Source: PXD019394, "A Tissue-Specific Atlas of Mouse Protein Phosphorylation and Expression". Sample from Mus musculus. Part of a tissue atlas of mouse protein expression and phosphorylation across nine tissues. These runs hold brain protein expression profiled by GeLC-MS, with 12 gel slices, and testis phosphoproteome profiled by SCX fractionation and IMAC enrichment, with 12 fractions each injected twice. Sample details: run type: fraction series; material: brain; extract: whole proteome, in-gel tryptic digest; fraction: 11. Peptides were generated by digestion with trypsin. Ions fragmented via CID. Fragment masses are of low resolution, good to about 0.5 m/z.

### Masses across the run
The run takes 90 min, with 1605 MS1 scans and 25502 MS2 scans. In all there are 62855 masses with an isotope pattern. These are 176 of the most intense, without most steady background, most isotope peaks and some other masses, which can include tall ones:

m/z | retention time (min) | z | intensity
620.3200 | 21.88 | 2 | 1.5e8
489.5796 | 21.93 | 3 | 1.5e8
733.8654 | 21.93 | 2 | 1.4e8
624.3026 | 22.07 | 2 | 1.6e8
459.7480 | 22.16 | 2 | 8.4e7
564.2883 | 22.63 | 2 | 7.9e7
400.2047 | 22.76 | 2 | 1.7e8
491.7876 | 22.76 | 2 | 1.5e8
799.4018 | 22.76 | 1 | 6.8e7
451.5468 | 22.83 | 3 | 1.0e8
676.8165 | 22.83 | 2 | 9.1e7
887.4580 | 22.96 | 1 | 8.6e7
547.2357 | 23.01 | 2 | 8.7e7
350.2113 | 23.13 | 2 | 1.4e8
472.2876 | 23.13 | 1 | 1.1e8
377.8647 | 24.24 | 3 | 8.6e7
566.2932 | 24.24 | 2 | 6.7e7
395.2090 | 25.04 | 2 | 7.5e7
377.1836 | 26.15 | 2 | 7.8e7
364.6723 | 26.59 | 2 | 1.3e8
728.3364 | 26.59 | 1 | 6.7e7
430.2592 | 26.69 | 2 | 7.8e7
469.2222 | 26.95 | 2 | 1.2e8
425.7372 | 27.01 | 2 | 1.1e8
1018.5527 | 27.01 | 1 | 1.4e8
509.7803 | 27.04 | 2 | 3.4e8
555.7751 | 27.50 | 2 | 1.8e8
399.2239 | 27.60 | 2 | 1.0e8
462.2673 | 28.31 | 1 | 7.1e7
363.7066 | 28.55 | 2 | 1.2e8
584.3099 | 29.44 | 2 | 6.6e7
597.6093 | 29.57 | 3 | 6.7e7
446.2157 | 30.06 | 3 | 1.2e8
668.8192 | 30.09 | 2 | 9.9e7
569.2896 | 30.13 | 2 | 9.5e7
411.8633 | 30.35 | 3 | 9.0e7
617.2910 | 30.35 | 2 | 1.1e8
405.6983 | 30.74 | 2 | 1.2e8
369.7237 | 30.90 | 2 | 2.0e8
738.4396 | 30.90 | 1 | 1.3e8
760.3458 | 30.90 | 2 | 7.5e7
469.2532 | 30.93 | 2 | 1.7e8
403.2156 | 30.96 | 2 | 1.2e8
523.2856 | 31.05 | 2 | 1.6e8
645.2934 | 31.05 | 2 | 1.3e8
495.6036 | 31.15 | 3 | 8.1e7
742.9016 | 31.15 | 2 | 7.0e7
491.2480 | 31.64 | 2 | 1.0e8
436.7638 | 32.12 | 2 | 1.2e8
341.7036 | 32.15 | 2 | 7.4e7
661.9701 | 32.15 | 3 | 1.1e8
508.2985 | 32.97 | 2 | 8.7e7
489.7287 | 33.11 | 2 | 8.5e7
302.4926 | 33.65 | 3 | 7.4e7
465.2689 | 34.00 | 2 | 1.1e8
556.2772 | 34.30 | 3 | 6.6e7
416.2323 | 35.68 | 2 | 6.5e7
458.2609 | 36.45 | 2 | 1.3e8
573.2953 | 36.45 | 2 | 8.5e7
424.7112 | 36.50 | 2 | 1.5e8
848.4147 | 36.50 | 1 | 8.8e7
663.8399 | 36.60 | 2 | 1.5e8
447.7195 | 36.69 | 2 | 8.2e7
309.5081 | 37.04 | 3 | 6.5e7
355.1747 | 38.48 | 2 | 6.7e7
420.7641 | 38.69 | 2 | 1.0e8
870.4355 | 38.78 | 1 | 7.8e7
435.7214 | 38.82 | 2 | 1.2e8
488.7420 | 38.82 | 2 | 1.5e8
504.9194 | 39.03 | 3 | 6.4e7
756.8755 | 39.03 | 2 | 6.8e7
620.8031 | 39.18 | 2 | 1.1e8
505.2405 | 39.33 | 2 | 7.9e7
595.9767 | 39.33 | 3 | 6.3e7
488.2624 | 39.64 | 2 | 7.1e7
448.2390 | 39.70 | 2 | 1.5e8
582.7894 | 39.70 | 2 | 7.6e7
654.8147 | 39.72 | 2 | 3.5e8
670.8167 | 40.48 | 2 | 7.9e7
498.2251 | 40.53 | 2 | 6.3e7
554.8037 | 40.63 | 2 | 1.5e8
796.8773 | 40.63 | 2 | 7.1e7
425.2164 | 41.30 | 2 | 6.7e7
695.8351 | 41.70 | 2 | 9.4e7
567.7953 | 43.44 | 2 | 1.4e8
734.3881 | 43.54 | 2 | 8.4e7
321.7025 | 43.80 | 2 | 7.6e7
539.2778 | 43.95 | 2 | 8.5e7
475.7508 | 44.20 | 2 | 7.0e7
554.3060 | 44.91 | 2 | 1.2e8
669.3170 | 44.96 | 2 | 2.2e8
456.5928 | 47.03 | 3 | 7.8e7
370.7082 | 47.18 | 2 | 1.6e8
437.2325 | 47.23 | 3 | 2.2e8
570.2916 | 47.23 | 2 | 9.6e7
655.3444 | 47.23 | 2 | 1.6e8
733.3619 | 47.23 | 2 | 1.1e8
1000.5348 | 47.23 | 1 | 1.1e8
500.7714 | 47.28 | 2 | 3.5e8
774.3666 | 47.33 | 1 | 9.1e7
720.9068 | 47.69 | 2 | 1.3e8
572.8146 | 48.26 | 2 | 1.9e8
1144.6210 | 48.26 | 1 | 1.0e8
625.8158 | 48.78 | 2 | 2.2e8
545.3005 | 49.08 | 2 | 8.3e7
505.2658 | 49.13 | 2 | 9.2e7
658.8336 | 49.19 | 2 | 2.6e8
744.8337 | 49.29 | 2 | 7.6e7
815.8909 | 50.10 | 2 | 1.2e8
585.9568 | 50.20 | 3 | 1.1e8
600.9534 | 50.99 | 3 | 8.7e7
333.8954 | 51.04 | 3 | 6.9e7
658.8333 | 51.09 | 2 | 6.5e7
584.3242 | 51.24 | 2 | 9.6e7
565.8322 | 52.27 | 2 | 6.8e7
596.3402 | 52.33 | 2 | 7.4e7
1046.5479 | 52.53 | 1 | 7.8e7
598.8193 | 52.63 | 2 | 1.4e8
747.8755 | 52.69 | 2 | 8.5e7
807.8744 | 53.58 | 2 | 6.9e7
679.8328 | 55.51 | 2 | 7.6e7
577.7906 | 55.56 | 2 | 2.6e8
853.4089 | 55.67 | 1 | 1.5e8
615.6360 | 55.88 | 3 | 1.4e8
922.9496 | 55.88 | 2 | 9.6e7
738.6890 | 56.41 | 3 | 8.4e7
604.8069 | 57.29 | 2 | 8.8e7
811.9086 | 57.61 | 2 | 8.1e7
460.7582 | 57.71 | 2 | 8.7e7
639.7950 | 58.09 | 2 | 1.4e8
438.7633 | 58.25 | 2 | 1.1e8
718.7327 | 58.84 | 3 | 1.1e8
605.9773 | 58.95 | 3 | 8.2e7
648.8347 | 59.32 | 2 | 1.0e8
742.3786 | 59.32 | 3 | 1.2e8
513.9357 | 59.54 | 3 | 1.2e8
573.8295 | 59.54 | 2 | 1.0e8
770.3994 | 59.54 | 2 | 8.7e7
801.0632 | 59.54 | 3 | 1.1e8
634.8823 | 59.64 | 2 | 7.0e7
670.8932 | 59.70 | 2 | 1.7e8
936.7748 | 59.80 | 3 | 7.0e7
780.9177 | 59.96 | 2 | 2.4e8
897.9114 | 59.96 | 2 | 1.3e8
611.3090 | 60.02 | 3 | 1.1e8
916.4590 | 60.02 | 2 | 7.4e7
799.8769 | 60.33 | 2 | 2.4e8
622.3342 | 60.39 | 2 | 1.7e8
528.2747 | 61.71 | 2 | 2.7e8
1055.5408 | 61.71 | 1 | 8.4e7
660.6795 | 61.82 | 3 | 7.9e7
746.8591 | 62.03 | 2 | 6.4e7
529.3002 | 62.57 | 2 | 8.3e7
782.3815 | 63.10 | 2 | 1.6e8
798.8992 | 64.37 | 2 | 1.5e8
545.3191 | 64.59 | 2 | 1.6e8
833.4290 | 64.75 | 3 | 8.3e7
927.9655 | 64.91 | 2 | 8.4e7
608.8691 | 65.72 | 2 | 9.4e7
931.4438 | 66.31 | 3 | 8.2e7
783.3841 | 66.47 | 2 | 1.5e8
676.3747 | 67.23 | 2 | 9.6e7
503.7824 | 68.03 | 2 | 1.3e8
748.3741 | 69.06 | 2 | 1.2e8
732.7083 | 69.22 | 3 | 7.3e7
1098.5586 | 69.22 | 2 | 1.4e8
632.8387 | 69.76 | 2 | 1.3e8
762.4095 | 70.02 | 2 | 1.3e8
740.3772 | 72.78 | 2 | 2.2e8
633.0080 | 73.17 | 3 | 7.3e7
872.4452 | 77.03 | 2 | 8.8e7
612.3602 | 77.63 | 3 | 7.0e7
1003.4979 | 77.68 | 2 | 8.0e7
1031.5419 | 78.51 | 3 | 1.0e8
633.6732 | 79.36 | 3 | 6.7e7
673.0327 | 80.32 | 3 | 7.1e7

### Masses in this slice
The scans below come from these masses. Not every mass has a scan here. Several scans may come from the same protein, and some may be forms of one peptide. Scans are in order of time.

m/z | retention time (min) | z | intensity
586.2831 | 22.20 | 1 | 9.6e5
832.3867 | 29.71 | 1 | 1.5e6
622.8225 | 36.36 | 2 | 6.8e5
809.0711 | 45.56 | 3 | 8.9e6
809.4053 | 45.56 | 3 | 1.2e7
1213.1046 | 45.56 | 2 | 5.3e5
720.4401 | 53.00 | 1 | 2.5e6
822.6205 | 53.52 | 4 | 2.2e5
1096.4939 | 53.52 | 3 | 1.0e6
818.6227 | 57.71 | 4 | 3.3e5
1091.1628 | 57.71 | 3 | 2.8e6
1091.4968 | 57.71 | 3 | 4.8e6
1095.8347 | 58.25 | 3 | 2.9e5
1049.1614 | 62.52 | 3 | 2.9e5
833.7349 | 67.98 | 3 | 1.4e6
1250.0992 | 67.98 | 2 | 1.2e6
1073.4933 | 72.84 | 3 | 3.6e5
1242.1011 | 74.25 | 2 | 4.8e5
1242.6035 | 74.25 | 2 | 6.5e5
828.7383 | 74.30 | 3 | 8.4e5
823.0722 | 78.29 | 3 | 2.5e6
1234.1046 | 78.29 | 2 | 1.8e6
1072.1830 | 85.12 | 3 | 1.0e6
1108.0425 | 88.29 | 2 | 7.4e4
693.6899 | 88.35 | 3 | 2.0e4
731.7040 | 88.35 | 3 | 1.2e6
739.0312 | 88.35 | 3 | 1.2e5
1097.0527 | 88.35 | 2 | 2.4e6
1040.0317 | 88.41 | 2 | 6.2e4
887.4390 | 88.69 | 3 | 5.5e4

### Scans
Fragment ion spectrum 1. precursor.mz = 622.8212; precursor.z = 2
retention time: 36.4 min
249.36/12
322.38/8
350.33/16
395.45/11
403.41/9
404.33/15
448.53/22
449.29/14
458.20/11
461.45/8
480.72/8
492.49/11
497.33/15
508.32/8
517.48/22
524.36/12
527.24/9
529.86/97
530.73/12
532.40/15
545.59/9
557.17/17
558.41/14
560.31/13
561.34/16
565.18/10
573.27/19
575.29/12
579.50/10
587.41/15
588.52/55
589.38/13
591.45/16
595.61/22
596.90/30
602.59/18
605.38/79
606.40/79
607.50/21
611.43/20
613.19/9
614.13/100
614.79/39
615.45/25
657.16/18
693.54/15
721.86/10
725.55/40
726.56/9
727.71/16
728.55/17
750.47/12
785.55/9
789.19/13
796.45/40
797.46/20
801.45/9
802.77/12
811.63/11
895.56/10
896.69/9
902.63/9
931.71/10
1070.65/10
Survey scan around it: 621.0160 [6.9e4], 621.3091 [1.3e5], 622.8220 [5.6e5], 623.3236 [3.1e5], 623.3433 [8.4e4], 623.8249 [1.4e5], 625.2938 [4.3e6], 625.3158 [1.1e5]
Leading candidate: ADYVAHATQLR
Posterior probability: 99%
Protein: Heme-binding protein 1 (Hebp1, Q9R257)
Peak labels: a_3 at 322.38 | b_3 at 350.33 | y_8^2 at 448.53 | y_4 at 517.48 | y_9^2 at 529.86 | y_10^2 at 587.41 | y_5 at 588.52 | y_5 M+1 at 589.38 | precursor-H2O^2 at 614.13 | precursor-NH3^2 at 614.79 | y_6 at 725.55 | y_6 M+1 at 726.56 | b_7 at 728.55 | y_7 at 796.45 | y_7 M+1 at 797.46 | y_8 at 895.56 | b_10 at 1070.65

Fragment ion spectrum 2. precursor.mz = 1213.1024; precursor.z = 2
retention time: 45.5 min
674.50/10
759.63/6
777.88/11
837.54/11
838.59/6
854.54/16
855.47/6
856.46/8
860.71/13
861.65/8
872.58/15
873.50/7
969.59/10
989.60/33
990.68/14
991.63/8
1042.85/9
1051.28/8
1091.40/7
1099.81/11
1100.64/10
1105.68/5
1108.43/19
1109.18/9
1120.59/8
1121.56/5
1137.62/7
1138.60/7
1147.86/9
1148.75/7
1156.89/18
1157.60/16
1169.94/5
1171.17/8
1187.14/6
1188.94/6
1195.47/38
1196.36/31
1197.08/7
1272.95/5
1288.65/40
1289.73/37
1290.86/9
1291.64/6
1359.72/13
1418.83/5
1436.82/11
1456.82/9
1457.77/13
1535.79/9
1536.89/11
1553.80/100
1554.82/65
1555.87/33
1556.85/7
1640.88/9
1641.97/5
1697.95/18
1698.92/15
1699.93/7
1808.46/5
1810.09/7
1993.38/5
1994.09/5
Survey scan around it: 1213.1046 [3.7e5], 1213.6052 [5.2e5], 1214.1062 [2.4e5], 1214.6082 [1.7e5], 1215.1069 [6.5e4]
Leading candidate: IPNQFQGSPPAPSDESVKIEER
Posterior probability: 99%
Protein: Heme-binding protein 1 (Hebp1, Q9R257)
Peak labels: y_5 at 674.50 | b_8-H2O at 854.54 | y_7 at 860.71 | y_7 M+1 at 861.65 | b_8 at 872.58 | b_8 M+1 at 873.50 | b_9 at 969.59 | y_8 at 989.60 | y_8 M+1 at 990.68 | y_19^2 at 1051.28 | y_20^2 at 1108.43 | b_11-NH3 at 1120.59 | b_11-NH3 M+1 at 1121.56 | b_11 at 1137.62 | y_21-H2O^2 at 1147.86 | y_21^2 at 1156.89 | y_11 at 1288.65 | y_11 M+1 at 1289.73 | y_12 at 1359.72 | b_14-H2O at 1418.83 | b_14 at 1436.82 | y_13 at 1456.82 | y_14-H2O at 1535.79 | y_14-NH3 at 1536.89 | y_14 at 1553.80 | y_14 M+1 at 1554.82 | y_15 at 1640.88 | y_15 M+1 at 1641.97 | y_16 at 1697.95 | y_16 M+1 at 1698.92

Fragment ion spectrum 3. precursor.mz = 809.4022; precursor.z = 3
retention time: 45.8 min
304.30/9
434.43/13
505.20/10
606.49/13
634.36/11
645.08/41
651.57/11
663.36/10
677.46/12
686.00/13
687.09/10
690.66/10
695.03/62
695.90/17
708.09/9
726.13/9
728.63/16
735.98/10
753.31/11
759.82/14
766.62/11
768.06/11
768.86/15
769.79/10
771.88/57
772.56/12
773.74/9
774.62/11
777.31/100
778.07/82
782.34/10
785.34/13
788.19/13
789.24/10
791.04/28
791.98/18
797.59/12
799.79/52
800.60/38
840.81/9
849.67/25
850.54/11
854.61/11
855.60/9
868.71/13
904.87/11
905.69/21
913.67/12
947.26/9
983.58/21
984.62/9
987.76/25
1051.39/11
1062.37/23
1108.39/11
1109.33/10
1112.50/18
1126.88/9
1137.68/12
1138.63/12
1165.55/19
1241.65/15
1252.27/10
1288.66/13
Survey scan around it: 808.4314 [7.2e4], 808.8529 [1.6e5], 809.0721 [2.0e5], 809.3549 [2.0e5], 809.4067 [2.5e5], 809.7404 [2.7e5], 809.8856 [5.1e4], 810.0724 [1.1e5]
Against scan 2, this peptide measures about 0.99 Da heavier. Recurring here: scan 2's y_11, y_19^2 and y_20^2.
Leading candidate: IPNQFQ(deam)GSPPAPSDESVKIEER
Posterior probability: 50%
Runners-up: IPN(deam)QFQGSPPAPSDESVKIEER (20%); IPNQ(deam)FQGSPPAPSDESVKIEER (15%); IPNQFQGSPPAPSDESVKIEER picked at isotope +1 (10%)
Protein: Heme-binding protein 1 (Hebp1, Q9R257)
Peak labels under the best match: y_2 at 304.30 | y_11^2 at 645.08 | y_21^3 at 771.88 | y_14^2 at 777.31 | y_16^2 at 849.67 | y_18^2 at 987.76 | y_19^2 at 1051.39 | b_20^2 at 1062.37 | y_20^2 at 1108.39 | b_21^2 at 1126.88 | b_11 at 1138.63 | y_11 at 1288.66

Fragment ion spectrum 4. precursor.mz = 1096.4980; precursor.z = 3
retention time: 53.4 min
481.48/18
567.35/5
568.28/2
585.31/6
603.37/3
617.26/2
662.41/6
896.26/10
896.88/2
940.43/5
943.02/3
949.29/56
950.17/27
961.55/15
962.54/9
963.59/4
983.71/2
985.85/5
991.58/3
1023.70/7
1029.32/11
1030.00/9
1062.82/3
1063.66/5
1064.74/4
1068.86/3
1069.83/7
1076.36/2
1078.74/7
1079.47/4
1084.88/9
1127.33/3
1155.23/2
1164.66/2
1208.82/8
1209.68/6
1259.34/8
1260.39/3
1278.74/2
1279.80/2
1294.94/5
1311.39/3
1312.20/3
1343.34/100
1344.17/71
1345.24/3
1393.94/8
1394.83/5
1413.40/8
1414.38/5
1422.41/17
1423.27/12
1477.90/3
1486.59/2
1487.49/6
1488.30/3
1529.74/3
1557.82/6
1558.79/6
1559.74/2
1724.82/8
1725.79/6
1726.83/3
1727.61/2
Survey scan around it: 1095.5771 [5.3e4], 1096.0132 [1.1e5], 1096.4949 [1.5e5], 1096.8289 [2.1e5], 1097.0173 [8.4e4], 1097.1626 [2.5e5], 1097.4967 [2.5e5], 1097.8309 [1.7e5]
Leading candidate: TTLEGTPATYQGDVYYC(cam)AGYDPPM(ox)KPYGR
Posterior probability: 90%
Protein: Heme-binding protein 1 (Hebp1, Q9R257)
Peak labels: y_8^2 at 481.48 | b_6-H2O at 585.31 | y_8 at 961.55 | y_8 M+1 at 962.54 | y_27^3 at 1029.32 | y_20^2 at 1208.82 | y_21^2 at 1259.34 | y_23^2 at 1343.34 | y_25-H2O^2 at 1413.40 | y_25^2 at 1422.41 | y_26^2 at 1486.59

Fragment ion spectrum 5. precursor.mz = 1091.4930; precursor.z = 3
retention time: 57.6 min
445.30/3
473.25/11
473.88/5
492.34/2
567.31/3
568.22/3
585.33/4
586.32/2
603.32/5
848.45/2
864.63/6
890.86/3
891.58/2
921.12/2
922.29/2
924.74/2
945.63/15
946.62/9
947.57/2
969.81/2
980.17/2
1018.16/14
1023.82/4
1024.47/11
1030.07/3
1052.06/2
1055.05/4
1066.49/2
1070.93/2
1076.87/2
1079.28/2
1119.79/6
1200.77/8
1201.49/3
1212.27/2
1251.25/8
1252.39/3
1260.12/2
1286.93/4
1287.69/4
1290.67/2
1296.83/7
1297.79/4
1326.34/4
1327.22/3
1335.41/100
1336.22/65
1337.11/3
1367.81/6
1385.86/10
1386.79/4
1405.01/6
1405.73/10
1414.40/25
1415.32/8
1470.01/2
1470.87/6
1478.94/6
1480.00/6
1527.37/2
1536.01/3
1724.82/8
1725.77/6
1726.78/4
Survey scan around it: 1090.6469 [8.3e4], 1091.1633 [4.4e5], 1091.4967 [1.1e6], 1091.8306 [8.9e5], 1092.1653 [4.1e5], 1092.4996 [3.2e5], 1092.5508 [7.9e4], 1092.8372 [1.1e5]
Leading candidate: TTLEGTPATYQ(deam)GDVYYC(cam)AGYDPPMKPYGR
Posterior probability: 85%
Runners-up: TTLEGTPATYQGDVYYC(cam)AGYDPPMKPYGR picked at isotope +1 (5%)
Protein: Heme-binding protein 1 (Hebp1, Q9R257)
Peak labels under the best match: b_4 at 445.30 | y_8^2 at 473.25 | y_4 at 492.34 | b_6-H2O at 585.33 | b_6-H2O M+1 at 586.32 | y_7 at 848.45 | y_8 at 945.63 | y_8 M+1 at 946.62 | y_27^3 at 1024.47 | y_18^2 at 1055.05 | y_19^2 at 1119.79 | y_23^2 at 1335.41 | y_24^2 at 1385.86 | y_25-H2O^2 at 1405.73 | y_25^2 at 1414.40 | y_27^2 at 1536.01

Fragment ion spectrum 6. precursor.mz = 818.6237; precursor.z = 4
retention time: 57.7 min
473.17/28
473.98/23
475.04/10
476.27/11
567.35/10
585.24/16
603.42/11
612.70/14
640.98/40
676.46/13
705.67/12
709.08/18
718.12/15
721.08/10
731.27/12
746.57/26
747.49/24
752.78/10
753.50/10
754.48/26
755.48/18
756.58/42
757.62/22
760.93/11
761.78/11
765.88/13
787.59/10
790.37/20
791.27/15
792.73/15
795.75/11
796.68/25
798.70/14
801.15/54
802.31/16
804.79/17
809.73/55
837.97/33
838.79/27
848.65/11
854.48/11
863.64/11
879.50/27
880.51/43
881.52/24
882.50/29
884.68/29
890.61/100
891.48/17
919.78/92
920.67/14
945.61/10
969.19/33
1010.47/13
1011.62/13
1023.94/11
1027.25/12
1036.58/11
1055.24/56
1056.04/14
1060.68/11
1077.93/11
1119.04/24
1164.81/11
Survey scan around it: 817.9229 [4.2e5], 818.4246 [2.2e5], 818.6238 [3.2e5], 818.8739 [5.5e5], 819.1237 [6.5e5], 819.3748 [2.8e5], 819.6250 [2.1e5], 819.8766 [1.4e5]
Leading candidate: TTLEGTPATYQGDVYYC(cam)AGYDPPMKPYGR
Posterior probability: 99%
Protein: Heme-binding protein 1 (Hebp1, Q9R257)
Peak labels: b_6-H2O at 585.24 | b_6 or y_5-NH3 at 603.42 | y_11^2 at 640.98 | b_14^2 at 718.12 | y_13^2 at 756.58 | y_20^3 at 801.15 | y_14^2 at 837.97 | y_23^3 at 890.61 | y_15^2 at 919.78 | y_8 at 945.61 | y_16^2 at 969.19 | y_18^2 at 1055.24 | y_9 at 1060.68 | y_19^2 at 1119.04

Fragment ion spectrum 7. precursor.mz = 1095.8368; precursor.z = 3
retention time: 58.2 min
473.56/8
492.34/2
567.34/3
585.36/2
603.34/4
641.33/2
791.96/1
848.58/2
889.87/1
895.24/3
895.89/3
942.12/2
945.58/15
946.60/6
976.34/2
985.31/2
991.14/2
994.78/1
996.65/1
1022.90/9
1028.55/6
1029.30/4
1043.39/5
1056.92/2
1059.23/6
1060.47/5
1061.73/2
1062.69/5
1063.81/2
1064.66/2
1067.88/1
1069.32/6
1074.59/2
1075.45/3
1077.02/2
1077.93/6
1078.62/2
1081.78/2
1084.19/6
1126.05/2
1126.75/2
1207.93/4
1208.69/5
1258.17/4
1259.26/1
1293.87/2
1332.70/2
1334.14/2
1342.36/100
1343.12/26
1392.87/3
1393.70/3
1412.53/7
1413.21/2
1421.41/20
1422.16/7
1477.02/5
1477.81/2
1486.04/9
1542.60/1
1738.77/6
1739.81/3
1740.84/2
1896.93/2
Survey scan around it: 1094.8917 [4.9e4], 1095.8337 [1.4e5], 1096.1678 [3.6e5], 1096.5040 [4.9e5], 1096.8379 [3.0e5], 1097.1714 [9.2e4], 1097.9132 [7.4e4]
Leading candidate: not identified

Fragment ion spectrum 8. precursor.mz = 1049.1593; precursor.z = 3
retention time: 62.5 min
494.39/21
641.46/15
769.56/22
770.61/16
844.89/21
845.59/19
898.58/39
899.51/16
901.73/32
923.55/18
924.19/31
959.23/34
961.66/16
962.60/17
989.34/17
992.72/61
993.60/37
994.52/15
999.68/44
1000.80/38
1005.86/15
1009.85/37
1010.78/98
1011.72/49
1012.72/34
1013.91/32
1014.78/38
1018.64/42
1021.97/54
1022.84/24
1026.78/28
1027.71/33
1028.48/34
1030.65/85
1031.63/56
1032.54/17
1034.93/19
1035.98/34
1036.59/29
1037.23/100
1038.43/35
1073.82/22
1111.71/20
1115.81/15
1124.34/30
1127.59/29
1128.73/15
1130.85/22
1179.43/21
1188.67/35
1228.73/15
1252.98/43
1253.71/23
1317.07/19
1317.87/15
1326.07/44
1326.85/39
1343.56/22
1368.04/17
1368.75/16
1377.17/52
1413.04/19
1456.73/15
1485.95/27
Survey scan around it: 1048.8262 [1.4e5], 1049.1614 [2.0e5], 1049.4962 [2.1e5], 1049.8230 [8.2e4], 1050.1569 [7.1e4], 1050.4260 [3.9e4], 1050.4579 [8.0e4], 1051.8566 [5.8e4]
Leading candidate: KQVGVDC(cam)QQC(cam)MLEILDTAGTEQFTAM(ox)R
Posterior probability: 90%
Protein: a variant or close relative of Ras-related protein Rap-1A (Rap1a, P62835)
Peak labels: y_4 or b_5-H2O at 494.39 | y_5 at 641.46 | y_6 at 769.56 | b_14^2 at 845.59 | y_7 at 898.58 | y_7 M+1 at 899.51 | y_8 at 999.68 | b_17^2 at 1009.85 | b_18-H2O^2 at 1036.59 | b_19^2 at 1073.82 | b_20-H2O^2 or y_19^2 at 1115.81 | b_20^2 at 1124.34 | y_10 at 1127.59 | y_10 M+1 at 1128.73 | y_11 at 1228.73 | b_22^2 at 1252.98 | y_12 at 1343.56 | b_24^2 at 1377.17 | b_25^2 at 1413.04 | y_13 at 1456.73

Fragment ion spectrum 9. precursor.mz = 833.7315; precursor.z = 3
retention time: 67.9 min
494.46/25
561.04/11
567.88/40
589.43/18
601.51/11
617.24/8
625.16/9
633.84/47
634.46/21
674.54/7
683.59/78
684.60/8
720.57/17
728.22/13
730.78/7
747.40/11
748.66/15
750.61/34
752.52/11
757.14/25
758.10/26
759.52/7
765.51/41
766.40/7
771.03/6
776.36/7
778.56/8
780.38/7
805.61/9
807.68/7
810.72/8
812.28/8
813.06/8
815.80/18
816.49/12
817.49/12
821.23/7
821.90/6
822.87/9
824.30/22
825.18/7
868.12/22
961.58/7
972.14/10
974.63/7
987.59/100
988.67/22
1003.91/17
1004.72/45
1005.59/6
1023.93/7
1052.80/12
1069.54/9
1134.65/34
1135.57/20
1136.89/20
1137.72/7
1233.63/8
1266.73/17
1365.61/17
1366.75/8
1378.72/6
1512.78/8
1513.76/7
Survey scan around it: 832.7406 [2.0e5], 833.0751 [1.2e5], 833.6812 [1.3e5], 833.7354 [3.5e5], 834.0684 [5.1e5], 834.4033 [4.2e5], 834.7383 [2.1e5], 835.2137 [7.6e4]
Leading candidate: GVGM(ox)GM(ox)TVPVSFAVFPNEDGSLQK
Posterior probability: 90%
Protein: a variant or close relative of Heme-binding protein 1 (Hebp1, Q9R257)
Peak labels: y_9^2 at 494.46 | y_10^2 at 567.88 | b_12-H2O^2 at 589.43 | b_13-H2O^2 at 625.16 | b_13^2 at 633.84 | b_14-H2O^2 at 674.54 | b_14^2 at 683.59 | b_8-H2O at 747.40 | b_15^2 at 757.14 | y_7-NH3 at 759.52 | b_8 at 765.51 | b_8 M+1 at 766.40 | y_7 at 776.36 | b_16^2 at 805.61 | y_15-H2O^2 at 810.72 | y_16^2 at 868.12 | b_10 at 961.58 | y_9 at 987.59 | y_9 M+1 at 988.67 | y_10 at 1134.65 | y_10 M+1 at 1135.57 | y_11 at 1233.63 | b_13 at 1266.73 | b_14 at 1365.61 | b_14 M+1 at 1366.75 | b_15 at 1512.78 | b_15 M+1 at 1513.76

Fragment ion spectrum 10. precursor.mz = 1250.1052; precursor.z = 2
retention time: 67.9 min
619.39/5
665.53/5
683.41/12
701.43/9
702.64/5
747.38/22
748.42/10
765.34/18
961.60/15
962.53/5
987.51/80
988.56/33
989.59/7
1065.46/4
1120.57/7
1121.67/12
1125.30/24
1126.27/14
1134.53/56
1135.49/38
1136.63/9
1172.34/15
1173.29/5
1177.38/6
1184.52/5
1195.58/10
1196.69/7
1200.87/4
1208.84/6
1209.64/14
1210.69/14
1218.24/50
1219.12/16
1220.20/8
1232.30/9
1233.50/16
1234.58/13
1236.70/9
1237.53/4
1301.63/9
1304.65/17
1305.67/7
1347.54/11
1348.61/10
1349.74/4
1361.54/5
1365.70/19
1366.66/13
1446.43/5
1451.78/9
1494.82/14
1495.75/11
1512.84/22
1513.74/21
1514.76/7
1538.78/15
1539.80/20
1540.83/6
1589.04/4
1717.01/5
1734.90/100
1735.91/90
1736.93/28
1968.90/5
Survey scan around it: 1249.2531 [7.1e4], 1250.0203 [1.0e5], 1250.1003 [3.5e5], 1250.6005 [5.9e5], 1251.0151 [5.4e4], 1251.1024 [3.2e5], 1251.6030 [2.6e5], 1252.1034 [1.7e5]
The same neutral mass as scan 9, at another charge and at about the same time. The peaks in common include that scan's b_8, b_10, b_14, b_15, y_9, y_10 and y_11.
Leading candidate: GVGM(ox)GM(ox)TVPVSFAVFPNEDGSLQK
Posterior probability: 90%
Protein: a variant or close relative of Heme-binding protein 1 (Hebp1, Q9R257)
Peak labels: b_8-H2O at 747.38 | b_8-H2O M+1 at 748.42 | b_8 at 765.34 | b_10 at 961.60 | b_10 M+1 at 962.53 | y_9 at 987.51 | y_9 M+1 at 988.56 | y_10 at 1134.53 | y_10 M+1 at 1135.49 | y_22^2 at 1172.34 | b_12 at 1195.58 | b_12 M+1 at 1196.69 | y_11 at 1233.50 | y_11 M+1 at 1234.58 | y_12 at 1304.65 | y_12 M+1 at 1305.67 | b_14 at 1365.70 | b_14 M+1 at 1366.66 | y_13 at 1451.78 | b_15-H2O at 1494.82 | b_15-H2O M+1 at 1495.75 | b_15 at 1512.84 | b_15 M+1 at 1513.74 | y_14 at 1538.78 | y_16-H2O at 1717.01 | y_16 at 1734.90 | y_16 M+1 at 1735.91

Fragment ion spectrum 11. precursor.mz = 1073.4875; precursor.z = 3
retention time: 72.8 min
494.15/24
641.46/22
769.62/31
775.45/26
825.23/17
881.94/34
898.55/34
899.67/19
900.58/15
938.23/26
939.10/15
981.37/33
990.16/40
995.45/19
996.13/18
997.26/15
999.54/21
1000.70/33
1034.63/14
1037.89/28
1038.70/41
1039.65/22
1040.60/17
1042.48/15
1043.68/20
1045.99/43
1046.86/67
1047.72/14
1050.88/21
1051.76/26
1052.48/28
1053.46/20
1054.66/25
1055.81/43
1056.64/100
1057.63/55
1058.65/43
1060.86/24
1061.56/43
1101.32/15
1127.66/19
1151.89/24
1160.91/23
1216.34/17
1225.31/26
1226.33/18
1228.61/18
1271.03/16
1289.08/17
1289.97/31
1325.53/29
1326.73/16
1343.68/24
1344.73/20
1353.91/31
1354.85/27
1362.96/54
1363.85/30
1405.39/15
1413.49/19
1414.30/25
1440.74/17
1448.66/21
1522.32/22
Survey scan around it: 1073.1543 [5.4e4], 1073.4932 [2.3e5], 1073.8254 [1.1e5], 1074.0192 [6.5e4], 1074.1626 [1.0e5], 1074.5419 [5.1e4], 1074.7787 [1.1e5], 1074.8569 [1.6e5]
Leading candidate: KQVEVDC(cam)QQ(deam)C(cam)MLEILDTAGTEQFTAM(ox)R
Posterior probability: 25%
Runners-up: KQ(deam)VEVDC(cam)QQC(cam)MLEILDTAGTEQFTAM(ox)R (25%); KQVEVDC(cam)Q(deam)QC(cam)MLEILDTAGTEQFTAM(ox)R (20%); KQVEVDC(cam)QQC(cam)MLEILDTAGTEQFTAM(ox)R picked at isotope +1 (20%)
Protein: Ras-related protein Rap-1A (Rap1a, P62835)
Peak labels under the best match: y_4 or b_8^2 at 494.15 | y_5 at 641.46 | y_6 at 769.62 | b_14^2 at 881.94 | y_7 at 898.55 | y_7 M+1 at 899.67 | b_16^2 at 996.13 | y_8 at 999.54 | b_17^2 at 1046.86 | y_18^2 at 1052.48 | y_9 at 1056.64 | y_9 M+1 at 1057.63 | y_10 at 1127.66 | y_11 at 1228.61 | b_22^2 at 1289.97 | y_12 at 1343.68 | y_12 M+1 at 1344.73 | b_23^2 at 1362.96

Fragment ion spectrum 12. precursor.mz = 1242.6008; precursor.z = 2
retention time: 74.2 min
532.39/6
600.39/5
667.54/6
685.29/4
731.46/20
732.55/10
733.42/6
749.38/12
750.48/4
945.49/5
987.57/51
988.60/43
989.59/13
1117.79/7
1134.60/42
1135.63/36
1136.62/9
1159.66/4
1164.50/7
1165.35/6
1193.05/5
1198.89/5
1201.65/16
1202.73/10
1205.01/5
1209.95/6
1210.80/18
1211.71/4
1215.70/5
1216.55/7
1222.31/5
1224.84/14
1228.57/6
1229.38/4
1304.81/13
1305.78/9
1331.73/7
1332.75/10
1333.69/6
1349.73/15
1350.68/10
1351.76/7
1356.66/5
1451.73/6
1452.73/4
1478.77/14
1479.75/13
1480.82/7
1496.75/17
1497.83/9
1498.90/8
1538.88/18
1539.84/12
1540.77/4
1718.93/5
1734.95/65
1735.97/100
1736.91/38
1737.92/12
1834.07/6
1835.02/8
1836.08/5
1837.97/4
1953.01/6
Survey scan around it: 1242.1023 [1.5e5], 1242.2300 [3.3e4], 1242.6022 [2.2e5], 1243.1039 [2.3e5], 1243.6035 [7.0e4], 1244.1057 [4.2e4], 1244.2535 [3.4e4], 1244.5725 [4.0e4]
Leading candidate: GVGMGM(ox)TVPVSFAVFPNEDGSLQK picked at isotope +1
Posterior probability: 40%
Runners-up: GVGM(ox)GMTVPVSFAVFPN(deam)EDGSLQK (25%); GVGM(ox)GMTVPVSFAVFPNEDGSLQK picked at isotope +1 (20%)
Protein: a variant or close relative of Heme-binding protein 1 (Hebp1, Q9R257)
Peak labels under the best match: y_5 at 532.39 | b_8-H2O at 731.46 | b_8-H2O M+1 at 732.55 | b_8 at 749.38 | b_8 M+1 at 750.48 | b_10 at 945.49 | y_9 at 987.57 | y_10 at 1134.60 | y_10 M+1 at 1135.63 | y_11-H2O at 1215.70 | y_12 at 1304.81 | y_12 M+1 at 1305.78 | b_14-H2O at 1331.73 | b_14 at 1349.73 | b_14 M+1 at 1350.68 | y_13 at 1451.73 | y_13 M+1 at 1452.73 | b_15-H2O at 1478.77 | b_15-H2O M+1 at 1479.75 | b_15 at 1496.75 | b_15 M+1 at 1497.83 | y_14 at 1538.88 | y_14 M+1 at 1539.84 | y_16 at 1734.95 | y_17 at 1834.07 | y_17 M+1 at 1835.02

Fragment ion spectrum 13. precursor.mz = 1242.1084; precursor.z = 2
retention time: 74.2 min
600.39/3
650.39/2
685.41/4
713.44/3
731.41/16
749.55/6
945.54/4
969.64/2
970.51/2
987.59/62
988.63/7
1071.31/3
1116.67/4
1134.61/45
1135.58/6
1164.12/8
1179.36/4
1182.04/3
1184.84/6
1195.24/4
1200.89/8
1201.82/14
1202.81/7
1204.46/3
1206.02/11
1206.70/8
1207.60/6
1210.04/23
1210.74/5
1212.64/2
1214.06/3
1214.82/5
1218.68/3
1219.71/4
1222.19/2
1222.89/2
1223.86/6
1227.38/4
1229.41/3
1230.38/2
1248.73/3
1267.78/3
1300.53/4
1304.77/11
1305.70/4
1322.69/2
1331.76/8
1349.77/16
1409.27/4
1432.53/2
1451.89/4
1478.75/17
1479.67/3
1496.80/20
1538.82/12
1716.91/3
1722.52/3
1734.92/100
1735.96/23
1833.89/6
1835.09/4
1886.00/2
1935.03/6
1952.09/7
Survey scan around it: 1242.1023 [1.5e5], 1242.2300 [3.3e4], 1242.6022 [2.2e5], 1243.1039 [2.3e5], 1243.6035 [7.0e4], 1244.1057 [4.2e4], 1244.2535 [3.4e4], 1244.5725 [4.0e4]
Leading candidate: GVGM(ox)GMTVPVSFAVFPNEDGSLQK
Posterior probability: 45%
Runners-up: GVGMGM(ox)TVPVSFAVFPNEDGSLQK (40%)
Protein: a variant or close relative of Heme-binding protein 1 (Hebp1, Q9R257)
Peak labels under the best match: b_7 at 650.39 | b_8-H2O at 731.41 | b_10 at 945.54 | y_9 at 987.59 | y_9 M+1 at 988.63 | y_10-H2O at 1116.67 | y_10 at 1134.61 | y_22^2 at 1164.12 | y_12 at 1304.77 | y_12 M+1 at 1305.70 | b_14-H2O at 1331.76 | b_14 at 1349.77 | y_13 at 1451.89 | b_15-H2O at 1478.75 | b_15-H2O M+1 at 1479.67 | b_15 at 1496.80 | y_14 at 1538.82 | y_16-H2O at 1716.91 | y_16 at 1734.92 | y_16 M+1 at 1735.96 | b_19 at 1952.09

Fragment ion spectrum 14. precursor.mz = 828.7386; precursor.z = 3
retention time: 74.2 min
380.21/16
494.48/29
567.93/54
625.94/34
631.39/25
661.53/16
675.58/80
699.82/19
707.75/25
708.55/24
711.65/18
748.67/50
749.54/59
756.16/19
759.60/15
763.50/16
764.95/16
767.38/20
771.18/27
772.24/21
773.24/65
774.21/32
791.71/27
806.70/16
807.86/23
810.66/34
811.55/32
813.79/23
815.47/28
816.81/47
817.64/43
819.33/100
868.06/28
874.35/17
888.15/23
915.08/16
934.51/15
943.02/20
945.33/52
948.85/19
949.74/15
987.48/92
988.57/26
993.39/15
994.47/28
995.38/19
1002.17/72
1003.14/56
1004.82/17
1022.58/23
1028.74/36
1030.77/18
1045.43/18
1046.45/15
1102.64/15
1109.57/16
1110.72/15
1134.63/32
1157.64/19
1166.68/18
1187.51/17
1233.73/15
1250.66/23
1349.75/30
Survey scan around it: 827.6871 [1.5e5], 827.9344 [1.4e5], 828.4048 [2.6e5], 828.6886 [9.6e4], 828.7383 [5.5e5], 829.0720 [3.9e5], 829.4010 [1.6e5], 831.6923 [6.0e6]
Leading candidate: GVGMGM(ox)TVPVSFAVFPNEDGSLQK picked at isotope +1
Posterior probability: 55%
Runners-up: GVGM(ox)GMTVPVSFAVFPNEDGSLQK picked at isotope +1 (35%)
Protein: a variant or close relative of Heme-binding protein 1 (Hebp1, Q9R257)
Peak labels under the best match: y_9^2 at 494.48 | y_10^2 at 567.93 | b_13^2 at 625.94 | b_14^2 at 675.58 | y_15^2 at 819.33 | y_16^2 at 868.06 | b_10 at 945.33 | y_9 at 987.48 | y_9 M+1 at 988.57 | y_10 at 1134.63 | y_11 at 1233.73 | b_13 at 1250.66 | b_14 at 1349.75

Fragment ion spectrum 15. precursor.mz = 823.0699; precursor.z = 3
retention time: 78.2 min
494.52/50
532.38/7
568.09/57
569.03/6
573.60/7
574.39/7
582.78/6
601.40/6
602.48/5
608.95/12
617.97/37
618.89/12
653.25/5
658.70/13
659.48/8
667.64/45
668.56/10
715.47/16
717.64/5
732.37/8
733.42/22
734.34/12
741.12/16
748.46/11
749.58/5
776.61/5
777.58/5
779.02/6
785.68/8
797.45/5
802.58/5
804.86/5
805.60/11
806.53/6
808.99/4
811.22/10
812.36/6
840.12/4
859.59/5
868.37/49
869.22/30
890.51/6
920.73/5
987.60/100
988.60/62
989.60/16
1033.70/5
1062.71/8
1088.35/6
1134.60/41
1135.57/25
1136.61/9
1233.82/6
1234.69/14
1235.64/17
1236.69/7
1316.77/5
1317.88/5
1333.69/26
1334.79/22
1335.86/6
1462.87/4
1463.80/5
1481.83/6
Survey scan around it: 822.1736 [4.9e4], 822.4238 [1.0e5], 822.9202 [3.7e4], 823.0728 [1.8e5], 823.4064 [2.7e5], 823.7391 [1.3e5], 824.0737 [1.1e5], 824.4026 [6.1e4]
Relative to scan 9, this peptide measures about 31.98 Da lighter. The peaks in common include that scan's y_9, y_9^2, y_10, y_10^2, y_11 and y_16^2. Shifted by that mass, divided by the ion's charge: scan 9's b_8 to 733.42, b_13 to 1234.69, b_13^2 to 617.97, b_14 to 1333.69, b_14^2 to 667.64.
Leading candidate: GVGMGMTVPVSFAVFPNEDGSLQK
Posterior probability: 90%
Protein: a variant or close relative of Heme-binding protein 1 (Hebp1, Q9R257)
Peak labels: y_9^2 at 494.52 | y_5 at 532.38 | y_10^2 at 568.09 | b_13-H2O^2 at 608.95 | b_13^2 at 617.97 | b_14-H2O^2 at 658.70 | b_14^2 at 667.64 | b_8-H2O at 715.47 | b_8 at 733.42 | b_8 M+1 at 734.34 | b_15^2 at 741.12 | y_16^2 at 868.37 | y_8 at 890.51 | y_9 at 987.60 | y_9 M+1 at 988.60 | y_19^2 at 1033.70 | y_10 at 1134.60 | y_10 M+1 at 1135.57 | y_11 at 1233.82 | b_13 at 1234.69 | b_14 at 1333.69 | b_14 M+1 at 1334.79 | b_15-H2O at 1462.87

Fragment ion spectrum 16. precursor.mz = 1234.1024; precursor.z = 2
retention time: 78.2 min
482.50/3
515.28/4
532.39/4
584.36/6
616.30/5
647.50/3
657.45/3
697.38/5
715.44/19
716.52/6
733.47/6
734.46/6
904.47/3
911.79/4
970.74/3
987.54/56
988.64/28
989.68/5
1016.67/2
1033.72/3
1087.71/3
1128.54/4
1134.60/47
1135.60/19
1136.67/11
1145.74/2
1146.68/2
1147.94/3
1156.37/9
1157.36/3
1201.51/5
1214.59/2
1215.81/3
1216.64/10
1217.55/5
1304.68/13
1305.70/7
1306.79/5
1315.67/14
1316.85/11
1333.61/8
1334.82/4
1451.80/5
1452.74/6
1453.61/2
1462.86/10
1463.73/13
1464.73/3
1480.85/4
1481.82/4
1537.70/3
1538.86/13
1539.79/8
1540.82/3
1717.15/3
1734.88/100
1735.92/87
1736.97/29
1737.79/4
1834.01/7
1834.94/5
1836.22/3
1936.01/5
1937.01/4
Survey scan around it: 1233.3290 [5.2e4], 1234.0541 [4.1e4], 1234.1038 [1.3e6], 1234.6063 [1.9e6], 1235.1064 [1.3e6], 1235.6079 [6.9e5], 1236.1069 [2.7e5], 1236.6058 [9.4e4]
Same neutral mass as scan 15, in a different charge state and at about the same time. The peaks in common include scan 15's b_8, b_14, y_5, y_9, y_10 and y_19^2.
Leading candidate: GVGMGMTVPVSFAVFPNEDGSLQK
Posterior probability: 90%
Protein: a variant or close relative of Heme-binding protein 1 (Hebp1, Q9R257)
Peak labels: b_6-H2O at 515.28 | y_5 at 532.39 | b_7-H2O at 616.30 | y_6 at 647.50 | b_8-H2O at 715.44 | b_8-H2O M+1 at 716.52 | b_8 at 733.47 | y_9 at 987.54 | y_9 M+1 at 988.64 | b_11 at 1016.67 | y_19^2 at 1033.72 | y_10 at 1134.60 | y_10 M+1 at 1135.60 | b_12-H2O at 1145.74 | y_22^2 at 1156.37 | b_13-H2O or y_11-NH3 at 1216.64 | y_12 at 1304.68 | b_14-H2O at 1315.67 | b_14-H2O M+1 at 1316.85 | b_14 at 1333.61 | y_13 at 1451.80 | b_15-H2O at 1462.86 | b_15-NH3 at 1463.73 | b_15-NH3 M+1 at 1464.73 | b_15 at 1480.85 | b_15 M+1 at 1481.82 | y_14 at 1538.86 | y_14 M+1 at 1539.79 | y_16 at 1734.88 | y_16 M+1 at 1735.92 | y_17 at 1834.01 | y_17 M+1 at 1834.94 | b_19 at 1936.01 | b_19 M+1 at 1937.01

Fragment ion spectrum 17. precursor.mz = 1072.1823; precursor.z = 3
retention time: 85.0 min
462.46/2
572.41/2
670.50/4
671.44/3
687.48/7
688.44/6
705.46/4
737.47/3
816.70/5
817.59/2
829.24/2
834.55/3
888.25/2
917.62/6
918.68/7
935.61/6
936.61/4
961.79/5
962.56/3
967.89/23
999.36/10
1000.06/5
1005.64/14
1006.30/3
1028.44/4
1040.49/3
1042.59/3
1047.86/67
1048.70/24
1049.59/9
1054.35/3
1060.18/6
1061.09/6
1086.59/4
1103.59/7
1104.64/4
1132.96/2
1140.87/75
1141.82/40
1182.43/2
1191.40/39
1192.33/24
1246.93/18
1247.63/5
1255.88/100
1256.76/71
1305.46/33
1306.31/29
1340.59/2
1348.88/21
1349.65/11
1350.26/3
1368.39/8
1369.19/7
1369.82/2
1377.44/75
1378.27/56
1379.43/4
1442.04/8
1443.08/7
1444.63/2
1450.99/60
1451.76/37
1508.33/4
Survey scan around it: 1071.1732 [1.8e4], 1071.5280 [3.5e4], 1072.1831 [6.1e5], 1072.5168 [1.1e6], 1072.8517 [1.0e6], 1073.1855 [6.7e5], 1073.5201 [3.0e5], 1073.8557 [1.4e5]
Leading candidate: NSLFGSVETWPWQVLSTGGKED(me)VSYEER
Posterior probability: 10%
Runners-up: NSLFGSVETWPWQVLSTGGKEDVSYE(me)ER (10%); NSLFGSVETWPWQVLSTGGKE(me)DVSYEER (10%); NSLFGSVETWPWQVLSTGGKEDVSYEE(me)R (10%)
Protein: Heme-binding protein 1 (Hebp1, Q9R257), if the peptide is right
Peak labels under the best match: b_7 at 705.46 | b_8 at 834.55 | b_9 at 935.61 | b_9 M+1 at 936.61 | y_25^3 at 967.89 | y_17^2 or y_26-H2O^3 at 999.36 | y_26^3 at 1005.64 | y_8 at 1040.49 | y_18^2 at 1047.86 | b_10-H2O at 1103.59 | b_10-H2O M+1 at 1104.64 | y_19^2 at 1140.87 | y_20^2 at 1191.40 | y_21-H2O^2 or y_21-NH3^2 at 1246.93 | y_21^2 at 1255.88 | y_22^2 at 1305.46 | y_23^2 at 1348.88 | y_24-H2O^2 at 1368.39 | y_24^2 at 1377.44 | y_25-H2O^2 or y_25-NH3^2 at 1442.04 | y_25^2 at 1450.99

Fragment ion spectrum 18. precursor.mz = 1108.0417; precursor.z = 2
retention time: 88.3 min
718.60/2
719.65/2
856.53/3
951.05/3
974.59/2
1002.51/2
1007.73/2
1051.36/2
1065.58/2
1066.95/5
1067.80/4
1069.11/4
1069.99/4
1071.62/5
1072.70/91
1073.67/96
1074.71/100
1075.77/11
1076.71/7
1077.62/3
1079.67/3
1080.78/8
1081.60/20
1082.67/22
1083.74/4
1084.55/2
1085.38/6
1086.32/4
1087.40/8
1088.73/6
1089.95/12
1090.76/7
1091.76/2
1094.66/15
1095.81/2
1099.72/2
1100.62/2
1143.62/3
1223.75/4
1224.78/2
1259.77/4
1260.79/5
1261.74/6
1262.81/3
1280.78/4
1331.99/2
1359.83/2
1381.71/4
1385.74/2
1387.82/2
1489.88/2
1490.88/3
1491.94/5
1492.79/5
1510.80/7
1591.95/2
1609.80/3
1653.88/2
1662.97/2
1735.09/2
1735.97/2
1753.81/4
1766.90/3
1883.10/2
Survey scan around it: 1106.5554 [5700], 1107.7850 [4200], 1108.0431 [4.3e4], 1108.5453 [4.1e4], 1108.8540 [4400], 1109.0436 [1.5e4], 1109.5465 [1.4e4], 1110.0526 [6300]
Leading candidate: NSLFGSVETWPWQVLSTGGK and a sodium ion in place of a proton (+21.982 Da), position not fixed by the fragments
Posterior probability: 90%
Protein: Heme-binding protein 1 (Hebp1, Q9R257)
Peak labels: b_8 at 856.53 | y_17^2 at 951.05 | y_18^2 at 1007.73 | y_10 at 1072.70 | b_10 at 1143.62 | y_12 at 1359.83 | y_13-H2O at 1492.79 | y_13 at 1510.80 | y_14 at 1609.80 | b_14 at 1653.88 | y_16 at 1753.81 | b_15 at 1766.90

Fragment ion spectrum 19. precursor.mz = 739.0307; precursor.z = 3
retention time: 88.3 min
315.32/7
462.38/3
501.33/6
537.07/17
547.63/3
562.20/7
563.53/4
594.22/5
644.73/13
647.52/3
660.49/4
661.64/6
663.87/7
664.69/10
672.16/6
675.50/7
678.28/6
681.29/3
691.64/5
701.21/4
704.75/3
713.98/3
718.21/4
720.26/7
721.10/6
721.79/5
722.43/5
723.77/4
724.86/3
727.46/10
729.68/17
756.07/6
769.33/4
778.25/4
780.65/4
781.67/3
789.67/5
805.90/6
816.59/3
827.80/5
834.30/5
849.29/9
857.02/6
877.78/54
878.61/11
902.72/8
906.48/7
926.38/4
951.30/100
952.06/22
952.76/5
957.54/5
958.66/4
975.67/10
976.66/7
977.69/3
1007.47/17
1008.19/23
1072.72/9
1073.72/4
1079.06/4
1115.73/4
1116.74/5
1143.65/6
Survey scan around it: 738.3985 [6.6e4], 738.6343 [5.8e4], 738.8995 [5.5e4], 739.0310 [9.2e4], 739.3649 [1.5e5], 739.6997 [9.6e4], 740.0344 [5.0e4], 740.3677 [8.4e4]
Leading candidate: unknown

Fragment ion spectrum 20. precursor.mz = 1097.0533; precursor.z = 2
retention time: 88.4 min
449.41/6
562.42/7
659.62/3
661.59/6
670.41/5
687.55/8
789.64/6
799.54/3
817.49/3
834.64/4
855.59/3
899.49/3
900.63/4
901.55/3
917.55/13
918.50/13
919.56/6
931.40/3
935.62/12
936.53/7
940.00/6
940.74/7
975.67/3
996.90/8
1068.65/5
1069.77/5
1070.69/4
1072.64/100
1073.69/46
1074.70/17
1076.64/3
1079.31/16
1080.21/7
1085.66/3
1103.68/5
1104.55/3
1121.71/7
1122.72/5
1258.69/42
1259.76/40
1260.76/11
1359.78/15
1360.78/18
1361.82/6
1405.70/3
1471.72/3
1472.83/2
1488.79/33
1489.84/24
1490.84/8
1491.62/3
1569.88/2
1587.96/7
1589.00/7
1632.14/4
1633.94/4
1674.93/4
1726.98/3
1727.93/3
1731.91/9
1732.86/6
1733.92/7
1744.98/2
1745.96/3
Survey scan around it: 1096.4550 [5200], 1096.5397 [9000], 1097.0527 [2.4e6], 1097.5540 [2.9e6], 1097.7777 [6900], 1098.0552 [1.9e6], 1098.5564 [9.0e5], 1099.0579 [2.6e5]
Against scan 18, the neutral mass is about 21.98 Da lighter. Shared peaks include that scan's y_10 and y_12. Shifted by that mass: that scan's b_10 to 1121.71, b_15 to 1744.98, y_13 to 1488.79, y_14 to 1587.96, y_16 to 1731.91.
Leading candidate: NSLFGSVETWPWQVLSTGGK
Posterior probability: 99%
Protein: Heme-binding protein 1 (Hebp1, Q9R257)
Peak labels: y_5 at 449.41 | y_6 at 562.42 | y_7 at 661.59 | b_7-H2O at 687.55 | y_8 at 789.64 | b_8-NH3 at 817.49 | b_9-H2O at 917.55 | b_9-NH3 at 918.50 | b_9-NH3 M+1 at 919.56 | b_9 at 935.62 | b_9 M+1 at 936.53 | y_17^2 at 940.00 | y_9 at 975.67 | y_18^2 at 996.90 | y_10 at 1072.64 | y_10 M+1 at 1073.69 | b_10-H2O at 1103.68 | b_10 at 1121.71 | b_10 M+1 at 1122.72 | y_11 at 1258.69 | y_11 M+1 at 1259.76 | y_12 at 1359.78 | y_13-NH3 at 1471.72 | y_13-NH3 M+1 at 1472.83 | y_13 at 1488.79 | y_13 M+1 at 1489.84 | y_14-H2O at 1569.88 | y_14 at 1587.96 | y_14 M+1 at 1589.00 | y_15 at 1674.93 | b_15-H2O at 1726.98 | y_16 at 1731.91 | y_16 M+1 at 1732.86 | b_15 at 1744.98 | b_15 M+1 at 1745.96

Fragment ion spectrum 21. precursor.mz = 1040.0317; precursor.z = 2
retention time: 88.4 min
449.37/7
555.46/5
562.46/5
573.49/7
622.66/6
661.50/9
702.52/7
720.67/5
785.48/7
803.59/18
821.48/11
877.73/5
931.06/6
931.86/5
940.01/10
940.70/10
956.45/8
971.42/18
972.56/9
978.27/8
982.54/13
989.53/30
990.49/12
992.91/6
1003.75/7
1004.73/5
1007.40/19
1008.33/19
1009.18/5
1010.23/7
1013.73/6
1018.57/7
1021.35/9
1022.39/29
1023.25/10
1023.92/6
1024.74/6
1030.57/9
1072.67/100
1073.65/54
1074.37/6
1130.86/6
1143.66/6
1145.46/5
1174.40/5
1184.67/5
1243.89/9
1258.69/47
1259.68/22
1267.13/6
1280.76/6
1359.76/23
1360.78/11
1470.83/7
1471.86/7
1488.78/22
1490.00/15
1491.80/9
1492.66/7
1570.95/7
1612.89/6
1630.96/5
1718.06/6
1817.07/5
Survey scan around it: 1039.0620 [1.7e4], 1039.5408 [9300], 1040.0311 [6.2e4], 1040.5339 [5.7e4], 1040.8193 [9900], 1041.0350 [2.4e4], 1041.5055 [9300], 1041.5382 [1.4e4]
Relative to scan 20, the neutral mass is about 114.04 Da lighter. The peaks in common include scan 20's y_5, y_6, y_7, y_10, y_11, y_12, y_13 and y_17^2. Moved by the same mass: scan 20's b_9 to 821.48 (b_8 here), b_10 to 1007.40 (b_9 here), b_15 to 1630.96 (b_14 here).
Leading candidate: SLFGSVETWPWQVLSTGGK
Posterior probability: 99%
Protein: Heme-binding protein 1 (Hebp1, Q9R257)
Peak labels: y_5 at 449.37 | y_6 at 562.46 | b_6-H2O at 573.49 | y_7 at 661.50 | b_7-H2O at 702.52 | y_14-H2O^2 at 785.48 | b_8-H2O at 803.59 | b_8 at 821.48 | y_17-H2O^2 at 931.06 | y_17^2 at 940.01 | b_9-H2O at 989.53 | b_9-H2O M+1 at 990.49 | b_9 at 1007.40 | y_10 at 1072.67 | y_10 M+1 at 1073.65 | y_11 at 1258.69 | y_11 M+1 at 1259.68 | y_12 at 1359.76 | y_12 M+1 at 1360.78 | y_13-H2O at 1470.83 | y_13 at 1488.78 | y_14-NH3 at 1570.95 | b_14-H2O at 1612.89 | b_14 at 1630.96

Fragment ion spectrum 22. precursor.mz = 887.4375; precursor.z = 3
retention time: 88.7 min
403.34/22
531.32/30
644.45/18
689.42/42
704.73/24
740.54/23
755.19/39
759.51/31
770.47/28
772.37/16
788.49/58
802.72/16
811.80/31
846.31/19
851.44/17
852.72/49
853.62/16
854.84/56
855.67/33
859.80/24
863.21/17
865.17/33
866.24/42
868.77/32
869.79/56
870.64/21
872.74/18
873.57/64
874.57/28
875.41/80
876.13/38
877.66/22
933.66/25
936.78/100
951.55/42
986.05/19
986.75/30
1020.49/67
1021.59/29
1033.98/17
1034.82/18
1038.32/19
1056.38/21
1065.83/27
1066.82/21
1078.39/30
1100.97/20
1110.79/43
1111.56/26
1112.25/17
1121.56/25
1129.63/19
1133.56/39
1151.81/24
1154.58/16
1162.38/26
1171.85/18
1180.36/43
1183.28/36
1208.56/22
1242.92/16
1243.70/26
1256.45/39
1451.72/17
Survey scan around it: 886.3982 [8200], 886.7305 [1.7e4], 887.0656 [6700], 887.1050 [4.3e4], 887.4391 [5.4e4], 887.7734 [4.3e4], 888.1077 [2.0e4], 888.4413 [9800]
Leading candidate: N(deam)GQGFALVYSITAQSTFNDLQDLR picked at isotope +1
Posterior probability: 80%
Runners-up: N(deam)GQGFALVYSITAQ(deam)STFNDLQDLR (5%)
Protein: Ras-related protein Rap-1A (Rap1a, P62835) (or a close relative)
Peak labels under the best match: y_3 at 403.34 | y_4 at 531.32 | y_5 at 644.45 | b_7 at 689.42 | y_12^2 at 704.73 | y_13^2 at 755.19 | y_6 at 759.51 | b_8 at 788.49 | y_14-H2O^2 at 802.72 | y_14^2 at 811.80 | y_15^2 at 854.84 | y_7 at 873.57 | y_7 M+1 at 874.57 | y_16^2 at 936.78 | b_9 at 951.55 | y_17^2 at 986.05 | y_8 at 1020.49 | y_19^2 at 1078.39 | y_9 at 1121.56 | y_20^2 or b_11 at 1151.81 | y_21^2 at 1180.36 | y_10 at 1208.56 | b_14 at 1451.72

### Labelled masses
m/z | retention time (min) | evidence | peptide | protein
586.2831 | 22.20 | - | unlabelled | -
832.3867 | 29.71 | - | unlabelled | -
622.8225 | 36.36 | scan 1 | ADYVAHATQLR | Hebp1
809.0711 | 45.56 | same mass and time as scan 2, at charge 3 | IPNQFQGSPPAPSDESVKIEER | Hebp1
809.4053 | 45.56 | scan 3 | IPNQFQ(deam)GSPPAPSDESVKIEER (modification uncertain) | Hebp1
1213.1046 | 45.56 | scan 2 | IPNQFQGSPPAPSDESVKIEER | Hebp1
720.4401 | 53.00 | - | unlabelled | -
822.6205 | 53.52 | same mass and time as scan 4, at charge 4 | TTLEGTPATYQGDVYYC(cam)AGYDPPM(ox)KPYGR | Hebp1
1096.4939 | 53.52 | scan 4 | TTLEGTPATYQGDVYYC(cam)AGYDPPM(ox)KPYGR | Hebp1
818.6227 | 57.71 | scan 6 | TTLEGTPATYQGDVYYC(cam)AGYDPPMKPYGR | Hebp1
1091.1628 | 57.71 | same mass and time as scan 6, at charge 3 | TTLEGTPATYQGDVYYC(cam)AGYDPPMKPYGR | Hebp1
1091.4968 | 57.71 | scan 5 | TTLEGTPATYQ(deam)GDVYYC(cam)AGYDPPMKPYGR | Hebp1
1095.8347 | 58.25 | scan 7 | unlabelled | -
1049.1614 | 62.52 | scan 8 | KQVGVDC(cam)QQC(cam)MLEILDTAGTEQFTAM(ox)R | a variant or close relative of Rap1a
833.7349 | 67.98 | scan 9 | GVGM(ox)GM(ox)TVPVSFAVFPNEDGSLQK | a variant or close relative of Hebp1
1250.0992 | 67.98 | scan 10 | GVGM(ox)GM(ox)TVPVSFAVFPNEDGSLQK | a variant or close relative of Hebp1
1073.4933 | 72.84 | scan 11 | KQVEVDC(cam)QQ(deam)C(cam)MLEILDTAGTEQFTAM(ox)R (uncertain) | Rap1a
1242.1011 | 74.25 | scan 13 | GVGM(ox)GMTVPVSFAVFPNEDGSLQK (site uncertain) | a variant or close relative of Hebp1
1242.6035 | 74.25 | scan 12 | GVGMGM(ox)TVPVSFAVFPNEDGSLQK picked at isotope +1 (modification uncertain) | a variant or close relative of Hebp1
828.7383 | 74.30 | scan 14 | GVGMGM(ox)TVPVSFAVFPNEDGSLQK picked at isotope +1 (site uncertain) | a variant or close relative of Hebp1
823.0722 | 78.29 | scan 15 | GVGMGMTVPVSFAVFPNEDGSLQK | a variant or close relative of Hebp1
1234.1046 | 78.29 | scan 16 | GVGMGMTVPVSFAVFPNEDGSLQK | a variant or close relative of Hebp1
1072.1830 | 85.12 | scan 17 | NSLFGSVETWPWQVLSTGGKED(me)VSYEER (only a guess) | Hebp1, if the peptide is right
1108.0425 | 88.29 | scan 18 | NSLFGSVETWPWQVLSTGGK with a sodium ion in place of a proton (+21.982 Da); the site is not settled | Hebp1
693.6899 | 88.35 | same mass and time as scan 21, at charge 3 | SLFGSVETWPWQVLSTGGK | Hebp1
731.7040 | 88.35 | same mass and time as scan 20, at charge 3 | NSLFGSVETWPWQVLSTGGK | Hebp1
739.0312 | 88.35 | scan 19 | unlabelled | -
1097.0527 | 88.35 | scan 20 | NSLFGSVETWPWQVLSTGGK | Hebp1
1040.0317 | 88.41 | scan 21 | SLFGSVETWPWQVLSTGGK | Hebp1
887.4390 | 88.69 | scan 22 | N(deam)GQGFALVYSITAQSTFNDLQDLR picked at isotope +1 (uncertain) | Rap1a (or a close relative)

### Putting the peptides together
- Scans 1, 2, 3, 4, 5, 6, 9, 10, 12, 13, 14, 15, 16, 18, 20 and 21: 6 peptides of Heme-binding protein 1 (Hebp1, Q9R257) or of its close relatives. Scan 17 may belong here too.
- Scans 8, 11 and 22: 3 peptides of Ras-related protein Rap-1A (Rap1a, P62835) or of its close relatives.